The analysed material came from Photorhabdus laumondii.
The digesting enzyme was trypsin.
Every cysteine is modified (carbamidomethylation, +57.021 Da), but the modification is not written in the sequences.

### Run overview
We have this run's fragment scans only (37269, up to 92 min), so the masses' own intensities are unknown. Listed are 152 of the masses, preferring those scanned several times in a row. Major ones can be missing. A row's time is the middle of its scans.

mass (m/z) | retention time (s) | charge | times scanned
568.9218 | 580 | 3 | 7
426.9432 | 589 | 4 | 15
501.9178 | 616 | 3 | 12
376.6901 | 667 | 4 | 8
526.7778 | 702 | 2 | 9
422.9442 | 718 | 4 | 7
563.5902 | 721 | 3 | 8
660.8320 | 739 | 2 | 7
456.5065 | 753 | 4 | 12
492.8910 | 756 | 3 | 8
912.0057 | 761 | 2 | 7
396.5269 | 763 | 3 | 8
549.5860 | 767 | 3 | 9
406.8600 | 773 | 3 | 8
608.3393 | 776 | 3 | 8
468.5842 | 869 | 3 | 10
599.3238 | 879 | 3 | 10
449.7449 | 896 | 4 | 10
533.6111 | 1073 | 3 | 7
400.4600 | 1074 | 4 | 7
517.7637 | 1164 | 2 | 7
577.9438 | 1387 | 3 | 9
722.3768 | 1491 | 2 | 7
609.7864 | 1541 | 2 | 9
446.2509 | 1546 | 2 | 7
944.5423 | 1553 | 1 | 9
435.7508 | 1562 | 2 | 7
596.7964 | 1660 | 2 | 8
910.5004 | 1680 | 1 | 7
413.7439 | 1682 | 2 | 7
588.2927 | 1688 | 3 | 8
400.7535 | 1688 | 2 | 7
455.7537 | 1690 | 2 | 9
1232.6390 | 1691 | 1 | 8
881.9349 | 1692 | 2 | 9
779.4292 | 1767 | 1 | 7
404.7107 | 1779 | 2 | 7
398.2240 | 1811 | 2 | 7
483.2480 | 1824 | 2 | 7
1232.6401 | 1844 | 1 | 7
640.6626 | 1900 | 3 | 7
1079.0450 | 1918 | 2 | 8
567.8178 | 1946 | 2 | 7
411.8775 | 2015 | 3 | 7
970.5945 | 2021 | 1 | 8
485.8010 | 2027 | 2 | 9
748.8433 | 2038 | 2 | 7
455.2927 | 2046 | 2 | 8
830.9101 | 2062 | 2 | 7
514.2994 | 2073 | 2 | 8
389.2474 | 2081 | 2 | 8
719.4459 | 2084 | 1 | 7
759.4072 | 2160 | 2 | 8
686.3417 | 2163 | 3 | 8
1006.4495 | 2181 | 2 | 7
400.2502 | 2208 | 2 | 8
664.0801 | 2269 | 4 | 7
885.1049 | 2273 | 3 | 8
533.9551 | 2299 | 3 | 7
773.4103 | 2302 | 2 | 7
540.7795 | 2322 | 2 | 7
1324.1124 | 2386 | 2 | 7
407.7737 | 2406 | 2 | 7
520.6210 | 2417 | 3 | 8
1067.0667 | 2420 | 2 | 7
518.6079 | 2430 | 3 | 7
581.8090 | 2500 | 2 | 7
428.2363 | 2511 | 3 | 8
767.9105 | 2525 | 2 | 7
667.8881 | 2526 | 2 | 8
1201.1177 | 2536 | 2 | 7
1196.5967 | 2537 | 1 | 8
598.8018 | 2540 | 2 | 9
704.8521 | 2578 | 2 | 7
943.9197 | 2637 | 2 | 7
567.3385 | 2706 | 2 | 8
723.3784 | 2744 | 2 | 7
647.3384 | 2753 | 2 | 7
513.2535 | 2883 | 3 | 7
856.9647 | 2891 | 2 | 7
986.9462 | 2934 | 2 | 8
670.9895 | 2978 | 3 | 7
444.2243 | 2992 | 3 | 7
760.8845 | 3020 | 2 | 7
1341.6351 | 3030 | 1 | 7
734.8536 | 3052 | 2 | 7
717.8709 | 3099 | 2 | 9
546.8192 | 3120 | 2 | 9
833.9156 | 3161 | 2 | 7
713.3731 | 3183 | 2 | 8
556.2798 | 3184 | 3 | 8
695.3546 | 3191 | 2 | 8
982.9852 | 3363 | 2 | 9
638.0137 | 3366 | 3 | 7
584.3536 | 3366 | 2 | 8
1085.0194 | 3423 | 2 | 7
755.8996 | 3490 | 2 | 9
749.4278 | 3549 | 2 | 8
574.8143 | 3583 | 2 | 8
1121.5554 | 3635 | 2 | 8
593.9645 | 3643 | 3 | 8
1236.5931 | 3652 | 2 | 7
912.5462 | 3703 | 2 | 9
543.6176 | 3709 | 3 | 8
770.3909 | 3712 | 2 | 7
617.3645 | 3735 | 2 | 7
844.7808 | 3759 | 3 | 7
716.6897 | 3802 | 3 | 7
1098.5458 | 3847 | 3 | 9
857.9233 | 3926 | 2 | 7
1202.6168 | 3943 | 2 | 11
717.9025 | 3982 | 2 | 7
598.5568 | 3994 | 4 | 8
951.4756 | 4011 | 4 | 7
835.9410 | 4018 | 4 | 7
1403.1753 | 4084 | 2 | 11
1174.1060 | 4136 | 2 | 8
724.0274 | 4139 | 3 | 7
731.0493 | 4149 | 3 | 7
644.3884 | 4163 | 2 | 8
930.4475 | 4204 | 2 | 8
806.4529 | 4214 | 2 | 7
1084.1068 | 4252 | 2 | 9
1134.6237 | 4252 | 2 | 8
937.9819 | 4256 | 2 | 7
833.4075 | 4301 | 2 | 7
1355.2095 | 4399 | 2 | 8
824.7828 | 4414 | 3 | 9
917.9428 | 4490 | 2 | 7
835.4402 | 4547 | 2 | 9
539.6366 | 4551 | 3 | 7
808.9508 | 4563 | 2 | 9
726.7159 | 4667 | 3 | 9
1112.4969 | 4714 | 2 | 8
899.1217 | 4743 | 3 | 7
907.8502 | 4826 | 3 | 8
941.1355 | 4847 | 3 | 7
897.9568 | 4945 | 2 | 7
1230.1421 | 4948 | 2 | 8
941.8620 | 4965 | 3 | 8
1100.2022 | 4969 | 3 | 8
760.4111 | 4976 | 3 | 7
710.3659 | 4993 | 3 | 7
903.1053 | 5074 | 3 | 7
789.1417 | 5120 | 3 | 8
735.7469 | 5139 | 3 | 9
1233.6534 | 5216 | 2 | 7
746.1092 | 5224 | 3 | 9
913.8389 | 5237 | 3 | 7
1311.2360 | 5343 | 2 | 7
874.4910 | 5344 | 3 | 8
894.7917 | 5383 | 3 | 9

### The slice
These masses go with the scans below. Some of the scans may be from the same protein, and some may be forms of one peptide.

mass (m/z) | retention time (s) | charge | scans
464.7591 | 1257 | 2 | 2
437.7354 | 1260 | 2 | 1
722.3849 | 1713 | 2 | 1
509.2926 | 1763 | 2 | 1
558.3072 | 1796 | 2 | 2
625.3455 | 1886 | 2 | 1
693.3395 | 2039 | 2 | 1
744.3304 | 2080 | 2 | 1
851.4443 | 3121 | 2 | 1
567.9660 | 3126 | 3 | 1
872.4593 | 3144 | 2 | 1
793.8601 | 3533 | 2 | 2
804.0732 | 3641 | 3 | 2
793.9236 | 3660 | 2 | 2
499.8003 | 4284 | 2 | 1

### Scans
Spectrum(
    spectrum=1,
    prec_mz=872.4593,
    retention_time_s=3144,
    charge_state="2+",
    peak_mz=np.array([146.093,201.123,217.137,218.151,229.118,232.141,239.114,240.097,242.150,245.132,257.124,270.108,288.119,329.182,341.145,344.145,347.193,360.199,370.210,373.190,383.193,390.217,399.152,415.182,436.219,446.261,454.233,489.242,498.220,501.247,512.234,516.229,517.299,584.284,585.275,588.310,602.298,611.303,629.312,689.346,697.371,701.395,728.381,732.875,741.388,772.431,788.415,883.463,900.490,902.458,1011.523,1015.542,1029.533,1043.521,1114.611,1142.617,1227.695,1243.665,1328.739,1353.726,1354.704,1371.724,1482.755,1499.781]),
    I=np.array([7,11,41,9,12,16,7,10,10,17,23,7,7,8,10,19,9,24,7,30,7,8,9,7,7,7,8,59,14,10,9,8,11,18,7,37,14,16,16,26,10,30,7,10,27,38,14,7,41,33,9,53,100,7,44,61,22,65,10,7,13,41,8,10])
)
Call: MLQQTIEQALVEQGR (0.99)
Fragment ions: 217.137 -> a2+ | 232.141 -> y2+ | 242.150 -> int(LQ) | 245.132 -> b2+ | 257.124 -> int(QQ) | 360.199 -> y3+ | 370.210 -> int(LQQ) | 373.190 -> b3+ | 489.242 -> y4+ | 501.247 -> b4+ | 584.284 -> b5-H2O+ | 585.275 -> b5-NH3+ | 588.310 -> y5+ | 602.298 -> b5+ | 697.371 -> b6-H2O+ | 701.395 -> y6+ | 741.388 -> y13-H2O++ | 772.431 -> y7+ | 883.463 -> y8-NH3+ | 900.490 -> y8+ | 1011.523 -> y9-H2O+ | 1029.533 -> y9+ | 1043.521 -> b9+ | 1142.617 -> y10+ | 1243.665 -> y11+ | 1354.704 -> y12-NH3+ | 1371.724 -> y12+ | 1482.755 -> y13-NH3+ | 1499.781 -> y13+
Another precursor seems to contribute: VEDATLVLNVGDAVEAK/2 at m/z 871.96, with 218.151 -> y2+ | 229.118 -> b2+ | 344.145 -> b3+ | 347.193 -> y3+ | 415.182 -> b4+ | 446.261 -> y4+ | 516.229 -> b5+ | 517.299 -> y5+ | 629.312 -> b6+ | 689.346 -> y7+ | 728.381 -> b7+ | 788.415 -> y8+ | 902.458 -> y9+ | 1015.542 -> y10+ | 1114.611 -> y11+ | 1227.695 -> y12+ | 1328.739 -> y13+

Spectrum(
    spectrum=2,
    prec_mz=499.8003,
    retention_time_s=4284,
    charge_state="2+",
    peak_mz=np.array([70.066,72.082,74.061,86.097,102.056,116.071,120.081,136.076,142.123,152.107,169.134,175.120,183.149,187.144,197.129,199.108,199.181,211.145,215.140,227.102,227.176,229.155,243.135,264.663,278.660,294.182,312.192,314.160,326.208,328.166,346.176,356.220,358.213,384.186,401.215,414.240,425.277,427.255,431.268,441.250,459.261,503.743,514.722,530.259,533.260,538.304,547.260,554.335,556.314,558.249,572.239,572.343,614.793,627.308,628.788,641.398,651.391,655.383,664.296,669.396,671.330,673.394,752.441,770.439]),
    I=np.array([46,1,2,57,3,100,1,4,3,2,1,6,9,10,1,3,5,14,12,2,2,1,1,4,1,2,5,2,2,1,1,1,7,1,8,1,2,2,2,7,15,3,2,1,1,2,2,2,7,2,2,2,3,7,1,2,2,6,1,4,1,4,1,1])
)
Call: LTPLFTPIP (0.99)
Fragment ions: 70.066 -> Imm-P | 74.061 -> Imm-T | 86.097 -> Imm-L/I | 116.071 -> y1+ | 120.081 -> Imm-F | 187.144 -> a2+ | 197.129 -> b2-H2O+ | 199.108 -> int(TP) | 211.145 -> y2-H2O+ | 215.140 -> b2+ | 229.155 -> y2+ | 294.182 -> b3-H2O+ | 312.192 -> b3+ | 326.208 -> y3+ | 328.166 -> int(FTP-H2O) | 346.176 -> int(FTP) | 358.213 -> int(PLF) | 425.277 -> b4+ | 427.255 -> y4+ | 459.261 -> int(TPLF) | 554.335 -> b5-H2O+ | 556.314 -> y5-H2O+ | 572.343 -> b5+ | 655.383 -> b6-H2O+ | 669.396 -> y6-H2O+ | 673.394 -> b6+ | 752.441 -> b7-H2O+ | 770.439 -> b7+

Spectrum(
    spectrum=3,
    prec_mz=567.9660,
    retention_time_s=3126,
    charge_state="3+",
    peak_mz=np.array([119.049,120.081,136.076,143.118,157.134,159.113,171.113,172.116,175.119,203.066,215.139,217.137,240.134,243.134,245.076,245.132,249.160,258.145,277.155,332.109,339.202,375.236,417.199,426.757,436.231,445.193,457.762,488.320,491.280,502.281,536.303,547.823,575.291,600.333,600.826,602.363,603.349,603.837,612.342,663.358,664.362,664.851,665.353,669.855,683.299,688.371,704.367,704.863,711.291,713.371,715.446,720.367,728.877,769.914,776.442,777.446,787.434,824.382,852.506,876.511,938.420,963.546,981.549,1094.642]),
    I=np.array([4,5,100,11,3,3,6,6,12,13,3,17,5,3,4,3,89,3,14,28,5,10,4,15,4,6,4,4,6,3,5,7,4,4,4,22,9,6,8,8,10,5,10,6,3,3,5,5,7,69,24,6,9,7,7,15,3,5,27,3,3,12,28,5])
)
Call: YISDEIEHLNISLR (0.99)
Fragment ions: 136.076 -> Imm-Y | 175.119 -> y1+ | 203.066 -> int(SD) | 215.139 -> int(EI-CO) | 243.134 -> int(EI) | 245.076 -> int(DE) | 249.160 -> a2+ | 277.155 -> b2+ | 332.109 -> int(SDE) | 375.236 -> y3+ | 426.757 -> y7++ | 445.193 -> int(ISDE) | 488.320 -> y4+ | 491.280 -> y8++ | 547.823 -> y9++ | 602.363 -> y5+ | 612.342 -> y10++ | 669.855 -> y11++ | 704.367 -> y12-H2O++ | 704.863 -> y12-NH3++ | 713.371 -> y12++ | 715.446 -> y6+ | 769.914 -> y13++ | 852.506 -> y7+ | 963.546 -> y8-H2O+ | 981.549 -> y8+ | 1094.642 -> y9+

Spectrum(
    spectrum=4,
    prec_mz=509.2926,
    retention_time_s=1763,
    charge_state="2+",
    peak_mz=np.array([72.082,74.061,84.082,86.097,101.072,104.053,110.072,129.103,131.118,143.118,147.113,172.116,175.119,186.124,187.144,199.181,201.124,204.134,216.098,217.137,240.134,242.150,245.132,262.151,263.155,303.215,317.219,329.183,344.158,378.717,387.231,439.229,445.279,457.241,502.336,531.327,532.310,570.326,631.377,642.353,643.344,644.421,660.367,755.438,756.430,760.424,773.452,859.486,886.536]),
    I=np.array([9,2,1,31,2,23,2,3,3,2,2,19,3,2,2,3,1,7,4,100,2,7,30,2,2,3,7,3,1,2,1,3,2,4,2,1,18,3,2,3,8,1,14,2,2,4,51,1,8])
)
Call: MILQSQLGK (0.99)
Fragment ions: 84.082 -> Imm-K-NH3 | 86.097 -> Imm-L/I | 101.072 -> Imm-Q | 104.053 -> Imm-M | 129.103 -> y1-H2O+ | 147.113 -> y1+ | 186.124 -> y2-H2O+ | 204.134 -> y2+ | 216.098 -> int(QS) | 217.137 -> a2+ | 242.150 -> int(LQ) | 245.132 -> b2+ | 317.219 -> y3+ | 329.183 -> int(LQS) | 344.158 -> int(QSQ) | 378.717 -> y7-NH3++ | 387.231 -> y7++ | 445.279 -> y4+ | 457.241 -> int(LQSQ) | 532.310 -> y5+ | 642.353 -> y6-H2O+ | 643.344 -> y6-NH3+ | 660.367 -> y6+ | 755.438 -> y7-H2O+ | 756.430 -> y7-NH3+ | 773.452 -> y7+ | 886.536 -> y8+

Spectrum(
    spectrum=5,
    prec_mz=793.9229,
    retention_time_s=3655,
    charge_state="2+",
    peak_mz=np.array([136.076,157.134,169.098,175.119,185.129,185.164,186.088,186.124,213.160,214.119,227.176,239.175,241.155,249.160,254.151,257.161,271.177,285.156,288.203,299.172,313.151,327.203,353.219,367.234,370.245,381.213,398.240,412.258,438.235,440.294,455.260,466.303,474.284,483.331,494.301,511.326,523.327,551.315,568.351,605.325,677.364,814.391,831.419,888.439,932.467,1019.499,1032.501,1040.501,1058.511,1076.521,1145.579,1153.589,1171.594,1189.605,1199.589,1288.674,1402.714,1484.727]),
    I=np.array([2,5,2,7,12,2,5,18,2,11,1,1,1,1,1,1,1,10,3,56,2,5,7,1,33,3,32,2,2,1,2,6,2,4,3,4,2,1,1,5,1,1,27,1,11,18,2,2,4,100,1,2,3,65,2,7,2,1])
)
Call: LANVIGSTPEMWLR (0.99)
Fragment ions: 157.134 -> a2+ | 175.119 -> y1+ | 185.129 -> b2+ | 185.164 -> int(VI-CO) | 186.088 -> int(AN) | 186.124 -> int(NV-CO) | 213.160 -> int(VI) | 214.119 -> int(NV) | 271.177 -> a3+ | 285.156 -> int(ANV) | 288.203 -> y2+ | 299.172 -> b3+ | 327.203 -> int(NVI) | 370.245 -> a4+ | 381.213 -> b4-NH3+ | 398.240 -> b4+ | 474.284 -> y3+ | 483.331 -> a5+ | 494.301 -> b5-NH3+ | 511.326 -> b5+ | 551.315 -> b6-NH3+ | 568.351 -> b6+ | 605.325 -> y4+ | 814.391 -> y6-NH3+ | 831.419 -> y6+ | 932.467 -> y7+ | 1019.499 -> y8+ | 1058.511 -> y9-H2O+ | 1076.521 -> y9+ | 1171.594 -> y10-H2O+ | 1189.605 -> y10+ | 1288.674 -> y11+ | 1402.714 -> y12+

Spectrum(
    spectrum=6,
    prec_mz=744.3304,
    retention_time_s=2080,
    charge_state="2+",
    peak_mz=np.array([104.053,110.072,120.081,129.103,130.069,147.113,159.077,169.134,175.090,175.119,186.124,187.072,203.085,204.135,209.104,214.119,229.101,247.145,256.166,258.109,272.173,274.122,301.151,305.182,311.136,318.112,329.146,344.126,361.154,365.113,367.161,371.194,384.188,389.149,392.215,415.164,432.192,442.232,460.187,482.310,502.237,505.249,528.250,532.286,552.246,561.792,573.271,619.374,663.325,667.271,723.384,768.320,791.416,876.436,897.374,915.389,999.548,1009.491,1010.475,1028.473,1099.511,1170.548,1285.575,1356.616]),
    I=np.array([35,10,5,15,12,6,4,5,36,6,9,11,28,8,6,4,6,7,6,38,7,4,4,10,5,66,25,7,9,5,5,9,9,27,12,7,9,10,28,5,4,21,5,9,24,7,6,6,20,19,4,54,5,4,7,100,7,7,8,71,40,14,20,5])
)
Call: MADAALFTDCSTGK (0.99)
Fragment ions: 104.053 -> Imm-M | 120.081 -> Imm-F | 129.103 -> y1-H2O+ | 147.113 -> y1+ | 159.077 -> int(TG) | 175.090 -> a2+ | 186.124 -> y2-H2O+ | 187.072 -> int(AD) | 203.085 -> b2+ | 204.135 -> y2+ | 256.166 -> int(AAL) | 258.109 -> int(ADA) | 305.182 -> y3+ | 318.112 -> b3+ | 329.146 -> int(ADAA) | 361.154 -> a4+ | 371.194 -> int(DAAL) | 389.149 -> b4+ | 392.215 -> y4+ | 432.192 -> a5+ | 460.187 -> b5+ | 552.246 -> y5+ | 573.271 -> b6+ | 667.271 -> y6+ | 768.320 -> y7+ | 897.374 -> y8-H2O+ | 915.389 -> y8+ | 1028.473 -> y9+ | 1099.511 -> y10+ | 1170.548 -> y11+ | 1285.575 -> y12+ | 1356.616 -> y13+

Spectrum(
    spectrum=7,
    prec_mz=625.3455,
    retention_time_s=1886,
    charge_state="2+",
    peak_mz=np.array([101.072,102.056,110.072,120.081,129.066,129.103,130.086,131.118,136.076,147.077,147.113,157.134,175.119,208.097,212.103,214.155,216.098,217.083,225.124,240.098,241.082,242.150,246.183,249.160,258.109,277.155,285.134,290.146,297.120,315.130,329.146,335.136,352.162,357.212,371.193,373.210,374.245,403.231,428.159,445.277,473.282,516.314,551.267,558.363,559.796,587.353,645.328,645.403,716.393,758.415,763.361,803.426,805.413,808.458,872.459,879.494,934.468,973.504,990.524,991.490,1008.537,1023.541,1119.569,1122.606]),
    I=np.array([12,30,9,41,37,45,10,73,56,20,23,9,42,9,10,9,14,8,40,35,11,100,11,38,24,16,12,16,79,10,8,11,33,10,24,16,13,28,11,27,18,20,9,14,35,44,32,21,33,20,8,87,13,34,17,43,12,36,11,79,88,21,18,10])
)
Call: LQEAYSLAQVK (0.99)
Fragment ions: 101.072 -> Imm-Q | 102.056 -> Imm-E | 129.103 -> y1-H2O+ | 130.086 -> y1-NH3+ | 136.076 -> Imm-Y | 147.113 -> y1+ | 214.155 -> a2+ | 225.124 -> b2-NH3+ | 242.150 -> b2+ | 246.183 -> y2+ | 329.146 -> int(QEA) | 357.212 -> y3-NH3+ | 371.193 -> b3+ | 374.245 -> y3+ | 445.277 -> y4+ | 558.363 -> y5+ | 559.796 -> y10-H2O++ | 805.413 -> b7+ | 808.458 -> y7+ | 879.494 -> y8+ | 990.524 -> y9-H2O+ | 1008.537 -> y9+ | 1119.569 -> y10-NH3+
Another precursor seems to contribute: EQGMSEALLDR/2 at m/z 624.80, with 175.119 -> y1+ | 258.109 -> b2+ | 290.146 -> y2+ | 315.130 -> b3+ | 403.231 -> y3+ | 516.314 -> y4+ | 587.353 -> y5+ | 716.393 -> y6+ | 803.426 -> y7+ | 934.468 -> y8+ | 991.490 -> y9+

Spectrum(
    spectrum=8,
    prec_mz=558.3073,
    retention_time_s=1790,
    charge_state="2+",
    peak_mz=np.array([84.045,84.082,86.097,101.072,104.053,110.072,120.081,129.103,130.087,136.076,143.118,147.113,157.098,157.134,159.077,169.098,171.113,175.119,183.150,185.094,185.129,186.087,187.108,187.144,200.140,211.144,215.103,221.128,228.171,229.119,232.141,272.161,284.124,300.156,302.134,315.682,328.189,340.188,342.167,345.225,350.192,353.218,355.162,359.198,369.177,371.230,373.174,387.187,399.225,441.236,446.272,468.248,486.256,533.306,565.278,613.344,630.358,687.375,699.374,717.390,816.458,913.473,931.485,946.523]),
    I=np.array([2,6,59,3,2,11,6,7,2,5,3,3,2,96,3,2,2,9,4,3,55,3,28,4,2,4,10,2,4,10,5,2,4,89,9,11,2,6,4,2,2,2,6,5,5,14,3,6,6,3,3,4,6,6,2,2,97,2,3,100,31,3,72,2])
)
Call: ALDVSPSTIGR (0.99)
Fragment ions: 86.097 -> Imm-L/I | 143.118 -> int(IG-CO) | 157.098 -> int(SP-CO) | 157.134 -> a2+ | 169.098 -> int(VS-H2O) | 171.113 -> int(IG) | 175.119 -> y1+ | 185.094 -> int(SP) | 185.129 -> b2+ | 187.108 -> int(VS) | 215.103 -> int(DV) | 229.119 -> int(LD) | 232.141 -> y2+ | 272.161 -> a3+ | 284.124 -> int(DVS-H2O) | 300.156 -> b3+ | 302.134 -> int(DVS) | 315.682 -> y6++ | 328.189 -> int(LDV) | 345.225 -> y3+ | 350.192 -> y7-H2O++ | 359.198 -> y7++ | 371.230 -> a4+ | 373.174 -> int(SPST) | 399.225 -> b4+ | 446.272 -> y4+ | 468.248 -> b5-H2O+ | 486.256 -> b5+ | 533.306 -> y5+ | 630.358 -> y6+ | 699.374 -> y7-H2O+ | 717.390 -> y7+ | 816.458 -> y8+ | 913.473 -> y9-H2O+ | 931.485 -> y9+

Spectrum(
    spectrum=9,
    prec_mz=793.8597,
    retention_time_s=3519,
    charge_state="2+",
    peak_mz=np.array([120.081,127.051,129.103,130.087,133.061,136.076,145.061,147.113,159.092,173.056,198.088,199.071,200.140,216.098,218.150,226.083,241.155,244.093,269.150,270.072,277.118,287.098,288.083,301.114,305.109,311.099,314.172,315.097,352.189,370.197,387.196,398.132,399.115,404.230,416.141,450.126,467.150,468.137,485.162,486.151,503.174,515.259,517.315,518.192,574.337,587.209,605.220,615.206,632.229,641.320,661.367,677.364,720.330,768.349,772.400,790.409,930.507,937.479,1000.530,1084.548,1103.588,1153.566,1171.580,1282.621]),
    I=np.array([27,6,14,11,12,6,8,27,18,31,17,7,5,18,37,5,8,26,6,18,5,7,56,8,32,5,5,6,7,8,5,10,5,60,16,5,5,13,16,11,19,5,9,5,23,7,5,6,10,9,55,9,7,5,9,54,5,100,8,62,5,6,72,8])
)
Call: DGDQSFFESGLWAK (0.99)
Fragment ions: 120.081 -> Imm-F | 129.103 -> y1-H2O+ | 130.087 -> y1-NH3+ | 145.061 -> a2+ | 147.113 -> y1+ | 159.092 -> Imm-W | 173.056 -> b2+ | 198.088 -> int(QS-H2O) | 200.140 -> y2-H2O+ | 216.098 -> int(QS) | 218.150 -> y2+ | 244.093 -> int(DQ) | 270.072 -> b3-H2O+ | 277.118 -> int(FE) | 288.083 -> b3+ | 301.114 -> int(GDQ) | 398.132 -> b4-H2O+ | 399.115 -> b4-NH3+ | 404.230 -> y3+ | 416.141 -> b4+ | 485.162 -> b5-H2O+ | 486.151 -> b5-NH3+ | 503.174 -> b5+ | 517.315 -> y4+ | 574.337 -> y5+ | 632.229 -> b6-H2O+ | 641.320 -> y11-H2O++ | 661.367 -> y6+ | 772.400 -> y7-H2O+ | 790.409 -> y7+ | 937.479 -> y8+ | 1084.548 -> y9+ | 1153.566 -> y10-H2O+ | 1171.580 -> y10+ | 1282.621 -> y11-NH3+

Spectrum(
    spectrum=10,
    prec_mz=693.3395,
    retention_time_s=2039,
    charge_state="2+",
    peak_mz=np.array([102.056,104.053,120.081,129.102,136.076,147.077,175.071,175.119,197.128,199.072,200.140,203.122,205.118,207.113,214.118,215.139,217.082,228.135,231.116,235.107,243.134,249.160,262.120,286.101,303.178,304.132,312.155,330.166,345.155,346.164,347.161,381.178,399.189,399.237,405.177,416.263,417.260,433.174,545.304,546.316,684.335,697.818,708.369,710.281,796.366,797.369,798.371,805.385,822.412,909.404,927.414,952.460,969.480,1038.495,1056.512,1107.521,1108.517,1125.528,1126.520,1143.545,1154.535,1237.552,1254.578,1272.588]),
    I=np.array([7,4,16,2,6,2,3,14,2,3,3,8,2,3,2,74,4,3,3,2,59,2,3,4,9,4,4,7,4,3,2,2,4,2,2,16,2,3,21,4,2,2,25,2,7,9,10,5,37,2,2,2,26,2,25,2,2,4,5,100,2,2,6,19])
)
Call: IESSFNYELQR (0.99)
Fragment ions: 102.056 -> Imm-E | 120.081 -> Imm-F | 136.076 -> Imm-Y | 147.077 -> int(SS-CO) | 175.071 -> int(SS) | 175.119 -> y1+ | 199.072 -> int(ES-H2O) | 207.113 -> int(SF-CO) | 215.139 -> a2+ | 217.082 -> int(ES) | 235.107 -> int(SF) | 243.134 -> b2+ | 262.120 -> int(FN) | 303.178 -> y2+ | 312.155 -> b3-H2O+ | 330.166 -> b3+ | 399.189 -> b4-H2O+ | 399.237 -> y3-NH3+ | 416.263 -> y3+ | 417.260 -> y3+ 13C | 545.304 -> y4+ | 546.316 -> y4+ 13C | 684.335 -> precursor-H2O++ | 708.369 -> y5+ | 805.385 -> y6-NH3+ | 822.412 -> y6+ | 952.460 -> y7-NH3+ | 969.480 -> y7+ | 1038.495 -> y8-H2O+ | 1056.512 -> y8+ | 1125.528 -> y9-H2O+ | 1126.520 -> y9-NH3+ | 1143.545 -> y9+ | 1254.578 -> y10-H2O+ | 1272.588 -> y10+

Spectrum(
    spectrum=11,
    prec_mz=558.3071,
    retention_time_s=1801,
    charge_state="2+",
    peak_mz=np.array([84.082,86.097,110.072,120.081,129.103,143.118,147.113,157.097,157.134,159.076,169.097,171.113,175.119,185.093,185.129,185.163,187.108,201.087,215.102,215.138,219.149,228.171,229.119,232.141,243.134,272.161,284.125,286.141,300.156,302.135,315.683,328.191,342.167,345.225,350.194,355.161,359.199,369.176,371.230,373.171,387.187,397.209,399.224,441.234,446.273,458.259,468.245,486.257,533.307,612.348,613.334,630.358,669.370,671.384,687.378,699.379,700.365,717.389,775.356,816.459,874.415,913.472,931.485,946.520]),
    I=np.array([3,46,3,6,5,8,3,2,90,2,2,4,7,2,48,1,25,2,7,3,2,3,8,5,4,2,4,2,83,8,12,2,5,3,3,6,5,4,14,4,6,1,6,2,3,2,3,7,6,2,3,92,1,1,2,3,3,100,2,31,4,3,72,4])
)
Same precursor as scan 8 and at about the same time. Shared peaks include that scan's y4+, y5+, y6+, y6++, y7+, y7++, y8+ and y9+.
Call: ALDVSPSTIGR (0.99)
Fragment ions: 86.097 -> Imm-L/I | 143.118 -> int(IG-CO) | 157.097 -> int(SP-CO) | 157.134 -> a2+ | 169.097 -> int(VS-H2O) | 171.113 -> int(IG) | 175.119 -> y1+ | 185.093 -> int(SP) | 185.129 -> b2+ | 187.108 -> int(VS) | 215.102 -> int(DV) | 215.138 -> int(TI) | 229.119 -> int(LD) | 232.141 -> y2+ | 272.161 -> a3+ | 284.125 -> int(DVS-H2O) | 286.141 -> int(PST) | 300.156 -> b3+ | 302.135 -> int(DVS) | 315.683 -> y6++ | 328.191 -> int(LDV) | 345.225 -> y3+ | 350.194 -> y7-H2O++ | 359.199 -> y7++ | 371.230 -> a4+ | 373.171 -> int(SPST) | 399.224 -> b4+ | 446.273 -> y4+ | 458.259 -> a5+ | 468.245 -> b5-H2O+ | 486.257 -> b5+ | 533.307 -> y5+ | 612.348 -> y6-H2O+ | 613.334 -> y6-NH3+ | 630.358 -> y6+ | 699.379 -> y7-H2O+ | 700.365 -> y7-NH3+ | 717.389 -> y7+ | 816.459 -> y8+ | 913.472 -> y9-H2O+ | 931.485 -> y9+

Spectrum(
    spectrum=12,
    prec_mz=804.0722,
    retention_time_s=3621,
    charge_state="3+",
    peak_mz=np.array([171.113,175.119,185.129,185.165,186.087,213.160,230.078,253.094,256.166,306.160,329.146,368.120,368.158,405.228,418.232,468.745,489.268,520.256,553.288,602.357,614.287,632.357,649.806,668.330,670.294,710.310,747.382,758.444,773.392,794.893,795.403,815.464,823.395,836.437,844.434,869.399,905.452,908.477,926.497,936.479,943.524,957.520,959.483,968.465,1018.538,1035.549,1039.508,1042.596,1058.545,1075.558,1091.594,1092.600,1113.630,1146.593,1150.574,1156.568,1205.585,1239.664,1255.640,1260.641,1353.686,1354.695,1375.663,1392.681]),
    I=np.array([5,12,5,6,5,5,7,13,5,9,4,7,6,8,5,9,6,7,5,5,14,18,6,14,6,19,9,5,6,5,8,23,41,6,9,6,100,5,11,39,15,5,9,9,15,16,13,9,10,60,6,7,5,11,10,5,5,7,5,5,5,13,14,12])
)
Call: not identified

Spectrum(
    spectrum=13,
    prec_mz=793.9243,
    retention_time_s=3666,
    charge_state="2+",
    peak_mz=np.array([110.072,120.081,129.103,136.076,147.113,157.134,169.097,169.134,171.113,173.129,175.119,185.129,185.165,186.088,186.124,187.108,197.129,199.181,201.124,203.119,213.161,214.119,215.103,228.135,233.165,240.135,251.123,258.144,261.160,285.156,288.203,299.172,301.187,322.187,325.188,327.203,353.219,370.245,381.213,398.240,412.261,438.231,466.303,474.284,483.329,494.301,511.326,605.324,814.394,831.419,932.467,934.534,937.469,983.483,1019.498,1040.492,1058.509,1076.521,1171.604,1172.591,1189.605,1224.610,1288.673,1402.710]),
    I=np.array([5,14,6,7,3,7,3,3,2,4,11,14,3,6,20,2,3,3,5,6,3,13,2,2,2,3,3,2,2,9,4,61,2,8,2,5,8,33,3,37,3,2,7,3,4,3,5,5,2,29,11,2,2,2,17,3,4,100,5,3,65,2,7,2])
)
The same precursor as scan 5 and at about the same time. The peaks in common include scan 5's y4+, y6+, y7+, y8+, y9+, y10+, y11+ and y12+.
Call: LANVIGSTPEMWLR (0.99)
Fragment ions: 157.134 -> a2+ | 171.113 -> int(IG) | 175.119 -> y1+ | 185.129 -> b2+ | 185.165 -> int(VI-CO) | 186.088 -> int(AN) | 186.124 -> int(NV-CO) | 213.161 -> int(VI) | 214.119 -> int(NV) | 240.135 -> int(IGS-H2O) | 258.144 -> int(IGS) | 285.156 -> int(ANV) | 288.203 -> y2+ | 299.172 -> b3+ | 327.203 -> int(NVI) | 370.245 -> a4+ | 381.213 -> b4-NH3+ | 398.240 -> b4+ | 474.284 -> y3+ | 483.329 -> a5+ | 494.301 -> b5-NH3+ | 511.326 -> b5+ | 605.324 -> y4+ | 814.394 -> y6-NH3+ | 831.419 -> y6+ | 932.467 -> y7+ | 1019.498 -> y8+ | 1058.509 -> y9-H2O+ | 1076.521 -> y9+ | 1171.604 -> y10-H2O+ | 1172.591 -> y10-H2O+ 13C | 1189.605 -> y10+ | 1288.673 -> y11+ | 1402.710 -> y12+

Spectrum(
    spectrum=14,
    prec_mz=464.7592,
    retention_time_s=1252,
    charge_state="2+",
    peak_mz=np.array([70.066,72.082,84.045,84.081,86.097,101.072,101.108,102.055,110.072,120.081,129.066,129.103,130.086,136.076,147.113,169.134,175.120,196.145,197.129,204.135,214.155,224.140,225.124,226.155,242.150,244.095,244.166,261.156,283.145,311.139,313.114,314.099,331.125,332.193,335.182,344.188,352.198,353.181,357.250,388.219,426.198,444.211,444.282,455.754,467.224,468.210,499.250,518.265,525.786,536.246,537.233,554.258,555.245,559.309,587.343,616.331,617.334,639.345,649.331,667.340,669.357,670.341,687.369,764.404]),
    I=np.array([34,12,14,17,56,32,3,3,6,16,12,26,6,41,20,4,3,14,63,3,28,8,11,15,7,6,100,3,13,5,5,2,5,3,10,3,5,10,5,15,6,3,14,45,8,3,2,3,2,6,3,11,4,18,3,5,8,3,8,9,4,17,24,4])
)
Call: QIQDSLPK (0.99)
Fragment ions: 70.066 -> Imm-P | 84.045 -> Imm-Q-NH3 | 84.081 -> Imm-K-NH3 | 86.097 -> Imm-L/I | 101.072 -> a1+ | 101.108 -> Imm-K | 129.103 -> y1-H2O+ | 130.086 -> y1-NH3+ | 147.113 -> y1+ | 214.155 -> a2+ | 224.140 -> b2-H2O+ | 225.124 -> b2-NH3+ | 226.155 -> y2-H2O+ | 242.150 -> b2+ | 244.095 -> int(QD) | 244.166 -> y2+ | 313.114 -> int(QDS-H2O) | 331.125 -> int(QDS) | 335.182 -> y6-H2O++ | 344.188 -> y6++ | 352.198 -> b3-H2O+ | 353.181 -> b3-NH3+ | 357.250 -> y3+ | 444.211 -> int(IQDS) | 444.282 -> y4+ | 455.754 -> precursor-H2O++ | 467.224 -> b4-H2O+ | 468.210 -> b4-NH3+ | 554.258 -> b5-H2O+ | 555.245 -> b5-NH3+ | 559.309 -> y5+ | 667.340 -> b6-H2O+ | 669.357 -> y6-H2O+ | 670.341 -> y6-NH3+ | 687.369 -> y6+

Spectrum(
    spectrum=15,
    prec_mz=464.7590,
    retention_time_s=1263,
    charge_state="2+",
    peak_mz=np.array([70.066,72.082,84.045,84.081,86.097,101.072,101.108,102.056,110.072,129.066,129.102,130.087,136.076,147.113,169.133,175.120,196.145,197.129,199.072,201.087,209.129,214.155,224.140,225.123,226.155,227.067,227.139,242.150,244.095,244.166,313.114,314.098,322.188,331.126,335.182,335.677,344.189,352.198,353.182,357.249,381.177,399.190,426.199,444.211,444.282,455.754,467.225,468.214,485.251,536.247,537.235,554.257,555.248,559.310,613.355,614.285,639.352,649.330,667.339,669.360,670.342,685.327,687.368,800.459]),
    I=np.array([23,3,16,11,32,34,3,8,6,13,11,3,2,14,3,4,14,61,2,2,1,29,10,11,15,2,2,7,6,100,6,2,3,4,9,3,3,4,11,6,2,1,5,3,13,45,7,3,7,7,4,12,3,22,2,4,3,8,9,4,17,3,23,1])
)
The same precursor as scan 14 and at about the same time. The peaks in common include scan 14's b2+, y1+, y2+, y3+, y4+, y5+, y6+ and y6++.
Call: QIQDSLPK (0.99)
Fragment ions: 70.066 -> Imm-P | 84.045 -> Imm-Q-NH3 | 84.081 -> Imm-K-NH3 | 86.097 -> Imm-L/I | 101.072 -> a1+ | 101.108 -> Imm-K | 129.102 -> y1-H2O+ | 130.087 -> y1-NH3+ | 147.113 -> y1+ | 214.155 -> a2+ | 224.140 -> b2-H2O+ | 225.123 -> b2-NH3+ | 226.155 -> y2-H2O+ | 227.139 -> y2-NH3+ | 242.150 -> b2+ | 244.095 -> int(QD) | 244.166 -> y2+ | 313.114 -> int(QDS-H2O) | 331.126 -> int(QDS) | 335.182 -> y6-H2O++ | 335.677 -> y6-NH3++ | 344.189 -> y6++ | 352.198 -> b3-H2O+ | 353.182 -> b3-NH3+ | 357.249 -> y3+ | 444.211 -> int(IQDS) | 444.282 -> y4+ | 455.754 -> precursor-H2O++ | 467.225 -> b4-H2O+ | 468.214 -> b4-NH3+ | 554.257 -> b5-H2O+ | 559.310 -> y5+ | 667.339 -> b6-H2O+ | 669.360 -> y6-H2O+ | 670.342 -> y6-NH3+ | 687.368 -> y6+ | 800.459 -> y7+

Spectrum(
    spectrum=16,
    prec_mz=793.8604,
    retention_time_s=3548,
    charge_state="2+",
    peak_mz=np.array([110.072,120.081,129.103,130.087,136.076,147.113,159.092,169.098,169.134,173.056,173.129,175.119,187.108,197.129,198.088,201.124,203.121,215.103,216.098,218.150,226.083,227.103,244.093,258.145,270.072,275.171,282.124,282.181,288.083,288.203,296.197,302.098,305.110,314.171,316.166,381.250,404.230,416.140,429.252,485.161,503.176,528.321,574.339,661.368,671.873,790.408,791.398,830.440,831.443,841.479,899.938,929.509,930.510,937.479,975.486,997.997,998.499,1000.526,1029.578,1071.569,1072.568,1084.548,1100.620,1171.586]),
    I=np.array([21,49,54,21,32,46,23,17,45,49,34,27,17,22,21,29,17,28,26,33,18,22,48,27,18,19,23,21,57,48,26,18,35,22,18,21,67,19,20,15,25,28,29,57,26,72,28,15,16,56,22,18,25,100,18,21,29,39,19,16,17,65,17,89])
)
The same precursor as scan 9 and at about the same time. The peaks in common include that scan's y2+, y3+, y5+, y6+, y7+, y8+, y9+ and y10+.
Call: DGDQSFFESGLWAK (0.99)
Fragment ions: 120.081 -> Imm-F | 129.103 -> y1-H2O+ | 130.087 -> y1-NH3+ | 147.113 -> y1+ | 159.092 -> Imm-W | 173.056 -> b2+ | 198.088 -> int(QS-H2O) | 201.124 -> y2-NH3+ | 216.098 -> int(QS) | 218.150 -> y2+ | 244.093 -> int(DQ) | 258.145 -> int(SGL) | 270.072 -> b3-H2O+ | 288.083 -> b3+ | 404.230 -> y3+ | 416.140 -> b4+ | 485.161 -> b5-H2O+ | 503.176 -> b5+ | 574.339 -> y5+ | 661.368 -> y6+ | 790.408 -> y7+ | 937.479 -> y8+ | 1084.548 -> y9+ | 1171.586 -> y10+

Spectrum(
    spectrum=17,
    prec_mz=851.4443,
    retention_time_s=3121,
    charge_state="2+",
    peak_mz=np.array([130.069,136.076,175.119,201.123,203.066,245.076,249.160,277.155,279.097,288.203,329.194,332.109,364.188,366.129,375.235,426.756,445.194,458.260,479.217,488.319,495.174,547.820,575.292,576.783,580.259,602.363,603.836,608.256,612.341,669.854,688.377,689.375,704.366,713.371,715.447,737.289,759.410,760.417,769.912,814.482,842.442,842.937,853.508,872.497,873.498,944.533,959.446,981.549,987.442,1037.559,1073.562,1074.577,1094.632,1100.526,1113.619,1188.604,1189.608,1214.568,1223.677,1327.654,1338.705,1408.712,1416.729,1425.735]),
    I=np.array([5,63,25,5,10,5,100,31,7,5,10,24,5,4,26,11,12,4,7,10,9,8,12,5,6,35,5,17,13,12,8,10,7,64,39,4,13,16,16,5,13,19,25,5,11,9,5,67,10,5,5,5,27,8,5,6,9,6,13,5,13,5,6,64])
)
The same neutral mass as scan 3, in a different charge state and at about the same time. Shared peaks include scan 3's y7++, y8+, y9+, y9++, y10++, y11++, y12++ and y13++.
Call: YISDEIEHLNISLR (0.99)
Fragment ions: 136.076 -> Imm-Y | 175.119 -> y1+ | 201.123 -> int(IS) | 203.066 -> int(SD) | 245.076 -> int(DE) | 249.160 -> a2+ | 277.155 -> b2+ | 288.203 -> y2+ | 332.109 -> int(SDE) | 364.188 -> b3+ | 375.235 -> y3+ | 426.756 -> y7++ | 445.194 -> int(ISDE) | 479.217 -> b4+ | 488.319 -> y4+ | 547.820 -> y9++ | 580.259 -> a5+ | 602.363 -> y5+ | 608.256 -> b5+ | 612.341 -> y10++ | 669.854 -> y11++ | 704.366 -> y12-H2O++ | 713.371 -> y12++ | 715.447 -> y6+ | 769.912 -> y13++ | 842.442 -> precursor-H2O++ | 842.937 -> precursor-NH3++ | 959.446 -> a8+ | 981.549 -> y8+ | 987.442 -> b8+ | 1094.632 -> y9+ | 1100.526 -> b9+ | 1214.568 -> b10+ | 1223.677 -> y10+ | 1327.654 -> b11+ | 1338.705 -> y11+ | 1408.712 -> y12-NH3+ | 1425.735 -> y12+

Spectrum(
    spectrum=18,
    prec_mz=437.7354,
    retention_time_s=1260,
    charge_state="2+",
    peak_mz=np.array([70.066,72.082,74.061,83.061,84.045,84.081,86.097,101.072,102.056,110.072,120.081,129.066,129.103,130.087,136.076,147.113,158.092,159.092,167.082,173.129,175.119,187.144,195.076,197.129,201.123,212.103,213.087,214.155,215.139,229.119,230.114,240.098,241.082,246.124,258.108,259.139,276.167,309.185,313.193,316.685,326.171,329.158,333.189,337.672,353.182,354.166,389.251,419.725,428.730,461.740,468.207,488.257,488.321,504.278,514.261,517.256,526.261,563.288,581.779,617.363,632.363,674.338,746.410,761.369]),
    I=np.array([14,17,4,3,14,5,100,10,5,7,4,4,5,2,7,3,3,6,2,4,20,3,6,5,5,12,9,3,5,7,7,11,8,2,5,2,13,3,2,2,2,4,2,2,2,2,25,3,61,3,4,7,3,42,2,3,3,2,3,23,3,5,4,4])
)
Call: QEIDLTR (0.99)
Fragment ions: 74.061 -> Imm-T | 84.045 -> Imm-E-H2O | 86.097 -> Imm-L/I | 101.072 -> a1+ | 102.056 -> Imm-E | 158.092 -> y1-NH3+ | 175.119 -> y1+ | 187.144 -> int(LT-CO) | 197.129 -> int(LT-H2O) | 201.123 -> int(ID-CO) | 215.139 -> int(LT) | 229.119 -> int(ID) | 230.114 -> a2+ | 240.098 -> b2-H2O+ | 241.082 -> b2-NH3+ | 258.108 -> b2+ | 259.139 -> y2-NH3+ | 276.167 -> y2+ | 309.185 -> y5++ | 353.182 -> b3-H2O+ | 354.166 -> b3-NH3+ | 389.251 -> y3+ | 428.730 -> precursor-H2O++ | 468.207 -> b4-H2O+ | 504.278 -> y4+ | 617.363 -> y5+ | 746.410 -> y6+

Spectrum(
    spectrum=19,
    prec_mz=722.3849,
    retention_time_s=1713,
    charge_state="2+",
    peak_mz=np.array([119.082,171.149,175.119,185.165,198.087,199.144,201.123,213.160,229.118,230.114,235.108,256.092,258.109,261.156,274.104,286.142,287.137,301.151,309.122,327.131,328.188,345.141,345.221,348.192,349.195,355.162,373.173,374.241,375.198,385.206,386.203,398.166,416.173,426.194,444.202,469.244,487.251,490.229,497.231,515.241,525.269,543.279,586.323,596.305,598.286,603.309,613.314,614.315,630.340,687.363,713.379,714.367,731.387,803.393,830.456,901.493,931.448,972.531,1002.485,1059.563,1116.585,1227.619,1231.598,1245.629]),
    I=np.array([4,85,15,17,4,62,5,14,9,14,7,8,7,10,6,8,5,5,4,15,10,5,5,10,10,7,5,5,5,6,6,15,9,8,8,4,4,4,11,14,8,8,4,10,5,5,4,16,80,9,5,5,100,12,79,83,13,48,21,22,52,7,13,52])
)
Call: VVEGSAAVTPGMAVR (0.99)
Fragment ions: 171.149 -> a2+ | 175.119 -> y1+ | 199.144 -> b2+ | 201.123 -> int(VT) | 229.118 -> int(VE) | 230.114 -> int(SAA) | 256.092 -> int(EGS-H2O) | 274.104 -> int(EGS) | 286.142 -> int(VEG) | 287.137 -> int(GSAA) | 328.188 -> b3+ | 345.141 -> int(EGSA) | 345.221 -> y3+ | 373.173 -> int(VEGS) | 385.206 -> b4+ | 525.269 -> b6-H2O+ | 543.279 -> b6+ | 586.323 -> a7+ | 596.305 -> b7-H2O+ | 613.314 -> y6-NH3+ | 614.315 -> b7+ | 630.340 -> y6+ | 713.379 -> b8+ | 714.367 -> y7-NH3+ | 731.387 -> y7+ | 830.456 -> y8+ | 901.493 -> y9+ | 972.531 -> y10+ | 1059.563 -> y11+ | 1116.585 -> y12+ | 1227.619 -> y13-H2O+ | 1245.629 -> y13+
Another precursor seems to contribute: IVTQAQAEIDAER/2 at m/z 722.38, with 213.160 -> b2+ | 375.198 -> y3+ | 490.229 -> y4+ | 603.309 -> y5+ | 803.393 -> y7+ | 931.448 -> y8+ | 1002.485 -> y9+ | 1231.598 -> y11+

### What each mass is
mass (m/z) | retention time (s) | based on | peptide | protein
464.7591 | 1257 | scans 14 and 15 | QIQDSLPK | ubiK
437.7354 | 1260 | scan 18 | QEIDLTR | HigA family addiction module antidote protein (A0A6L9JND1)
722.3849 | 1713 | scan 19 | VVEGSAAVTPGMAVR | HigA family addiction module antidote protein (A0A6L9JND1)
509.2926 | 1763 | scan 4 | MILQSQLGK | ubiK
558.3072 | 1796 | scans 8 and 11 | ALDVSPSTIGR | HigA family addiction module antidote protein (A0A6L9JND1)
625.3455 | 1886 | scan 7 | LQEAYSLAQVK | HigA family addiction module antidote protein (A0A6L9JND1)
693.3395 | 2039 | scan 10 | IESSFNYELQR | nlpE
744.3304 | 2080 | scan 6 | MADAALFTDCSTGK | nlpE
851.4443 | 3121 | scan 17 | YISDEIEHLNISLR | HigA family addiction module antidote protein (A0A6L9JND1)
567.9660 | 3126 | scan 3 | YISDEIEHLNISLR | HigA family addiction module antidote protein (A0A6L9JND1)
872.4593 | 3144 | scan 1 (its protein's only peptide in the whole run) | MLQQTIEQALVEQGR | zapA (rests on one peptide)
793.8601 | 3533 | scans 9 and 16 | DGDQSFFESGLWAK | nlpE
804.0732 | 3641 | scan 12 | unknown | -
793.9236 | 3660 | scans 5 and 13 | LANVIGSTPEMWLR | HigA family addiction module antidote protein (A0A6L9JND1)
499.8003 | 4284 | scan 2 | LTPLFTPIP | HigA family addiction module antidote protein (A0A6L9JND1)

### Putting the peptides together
- Scans 2, 3, 5, 7, 8, 11, 13, 17, 18 and 19: 7 peptides of HigA family addiction module antidote protein (GPY51_10545, A0A6L9JND1). These scans cover residues 12-25 and 30-96 of its 96 residues.
- Scans 4, 14 and 15: 2 peptides of Ubiquinone biosynthesis accessory factor UbiK (ubiK, A0A6L9JMV6). These scans cover residues 13-20 and 35-43 of its 96 residues.
- Scans 6, 9, 10 and 16: 3 peptides of Envelope stress response activation lipoprotein NlpE (nlpE, A0A6L9JK15). These scans cover residues 76-89, 123-133 and 146-159 of its 227 residues.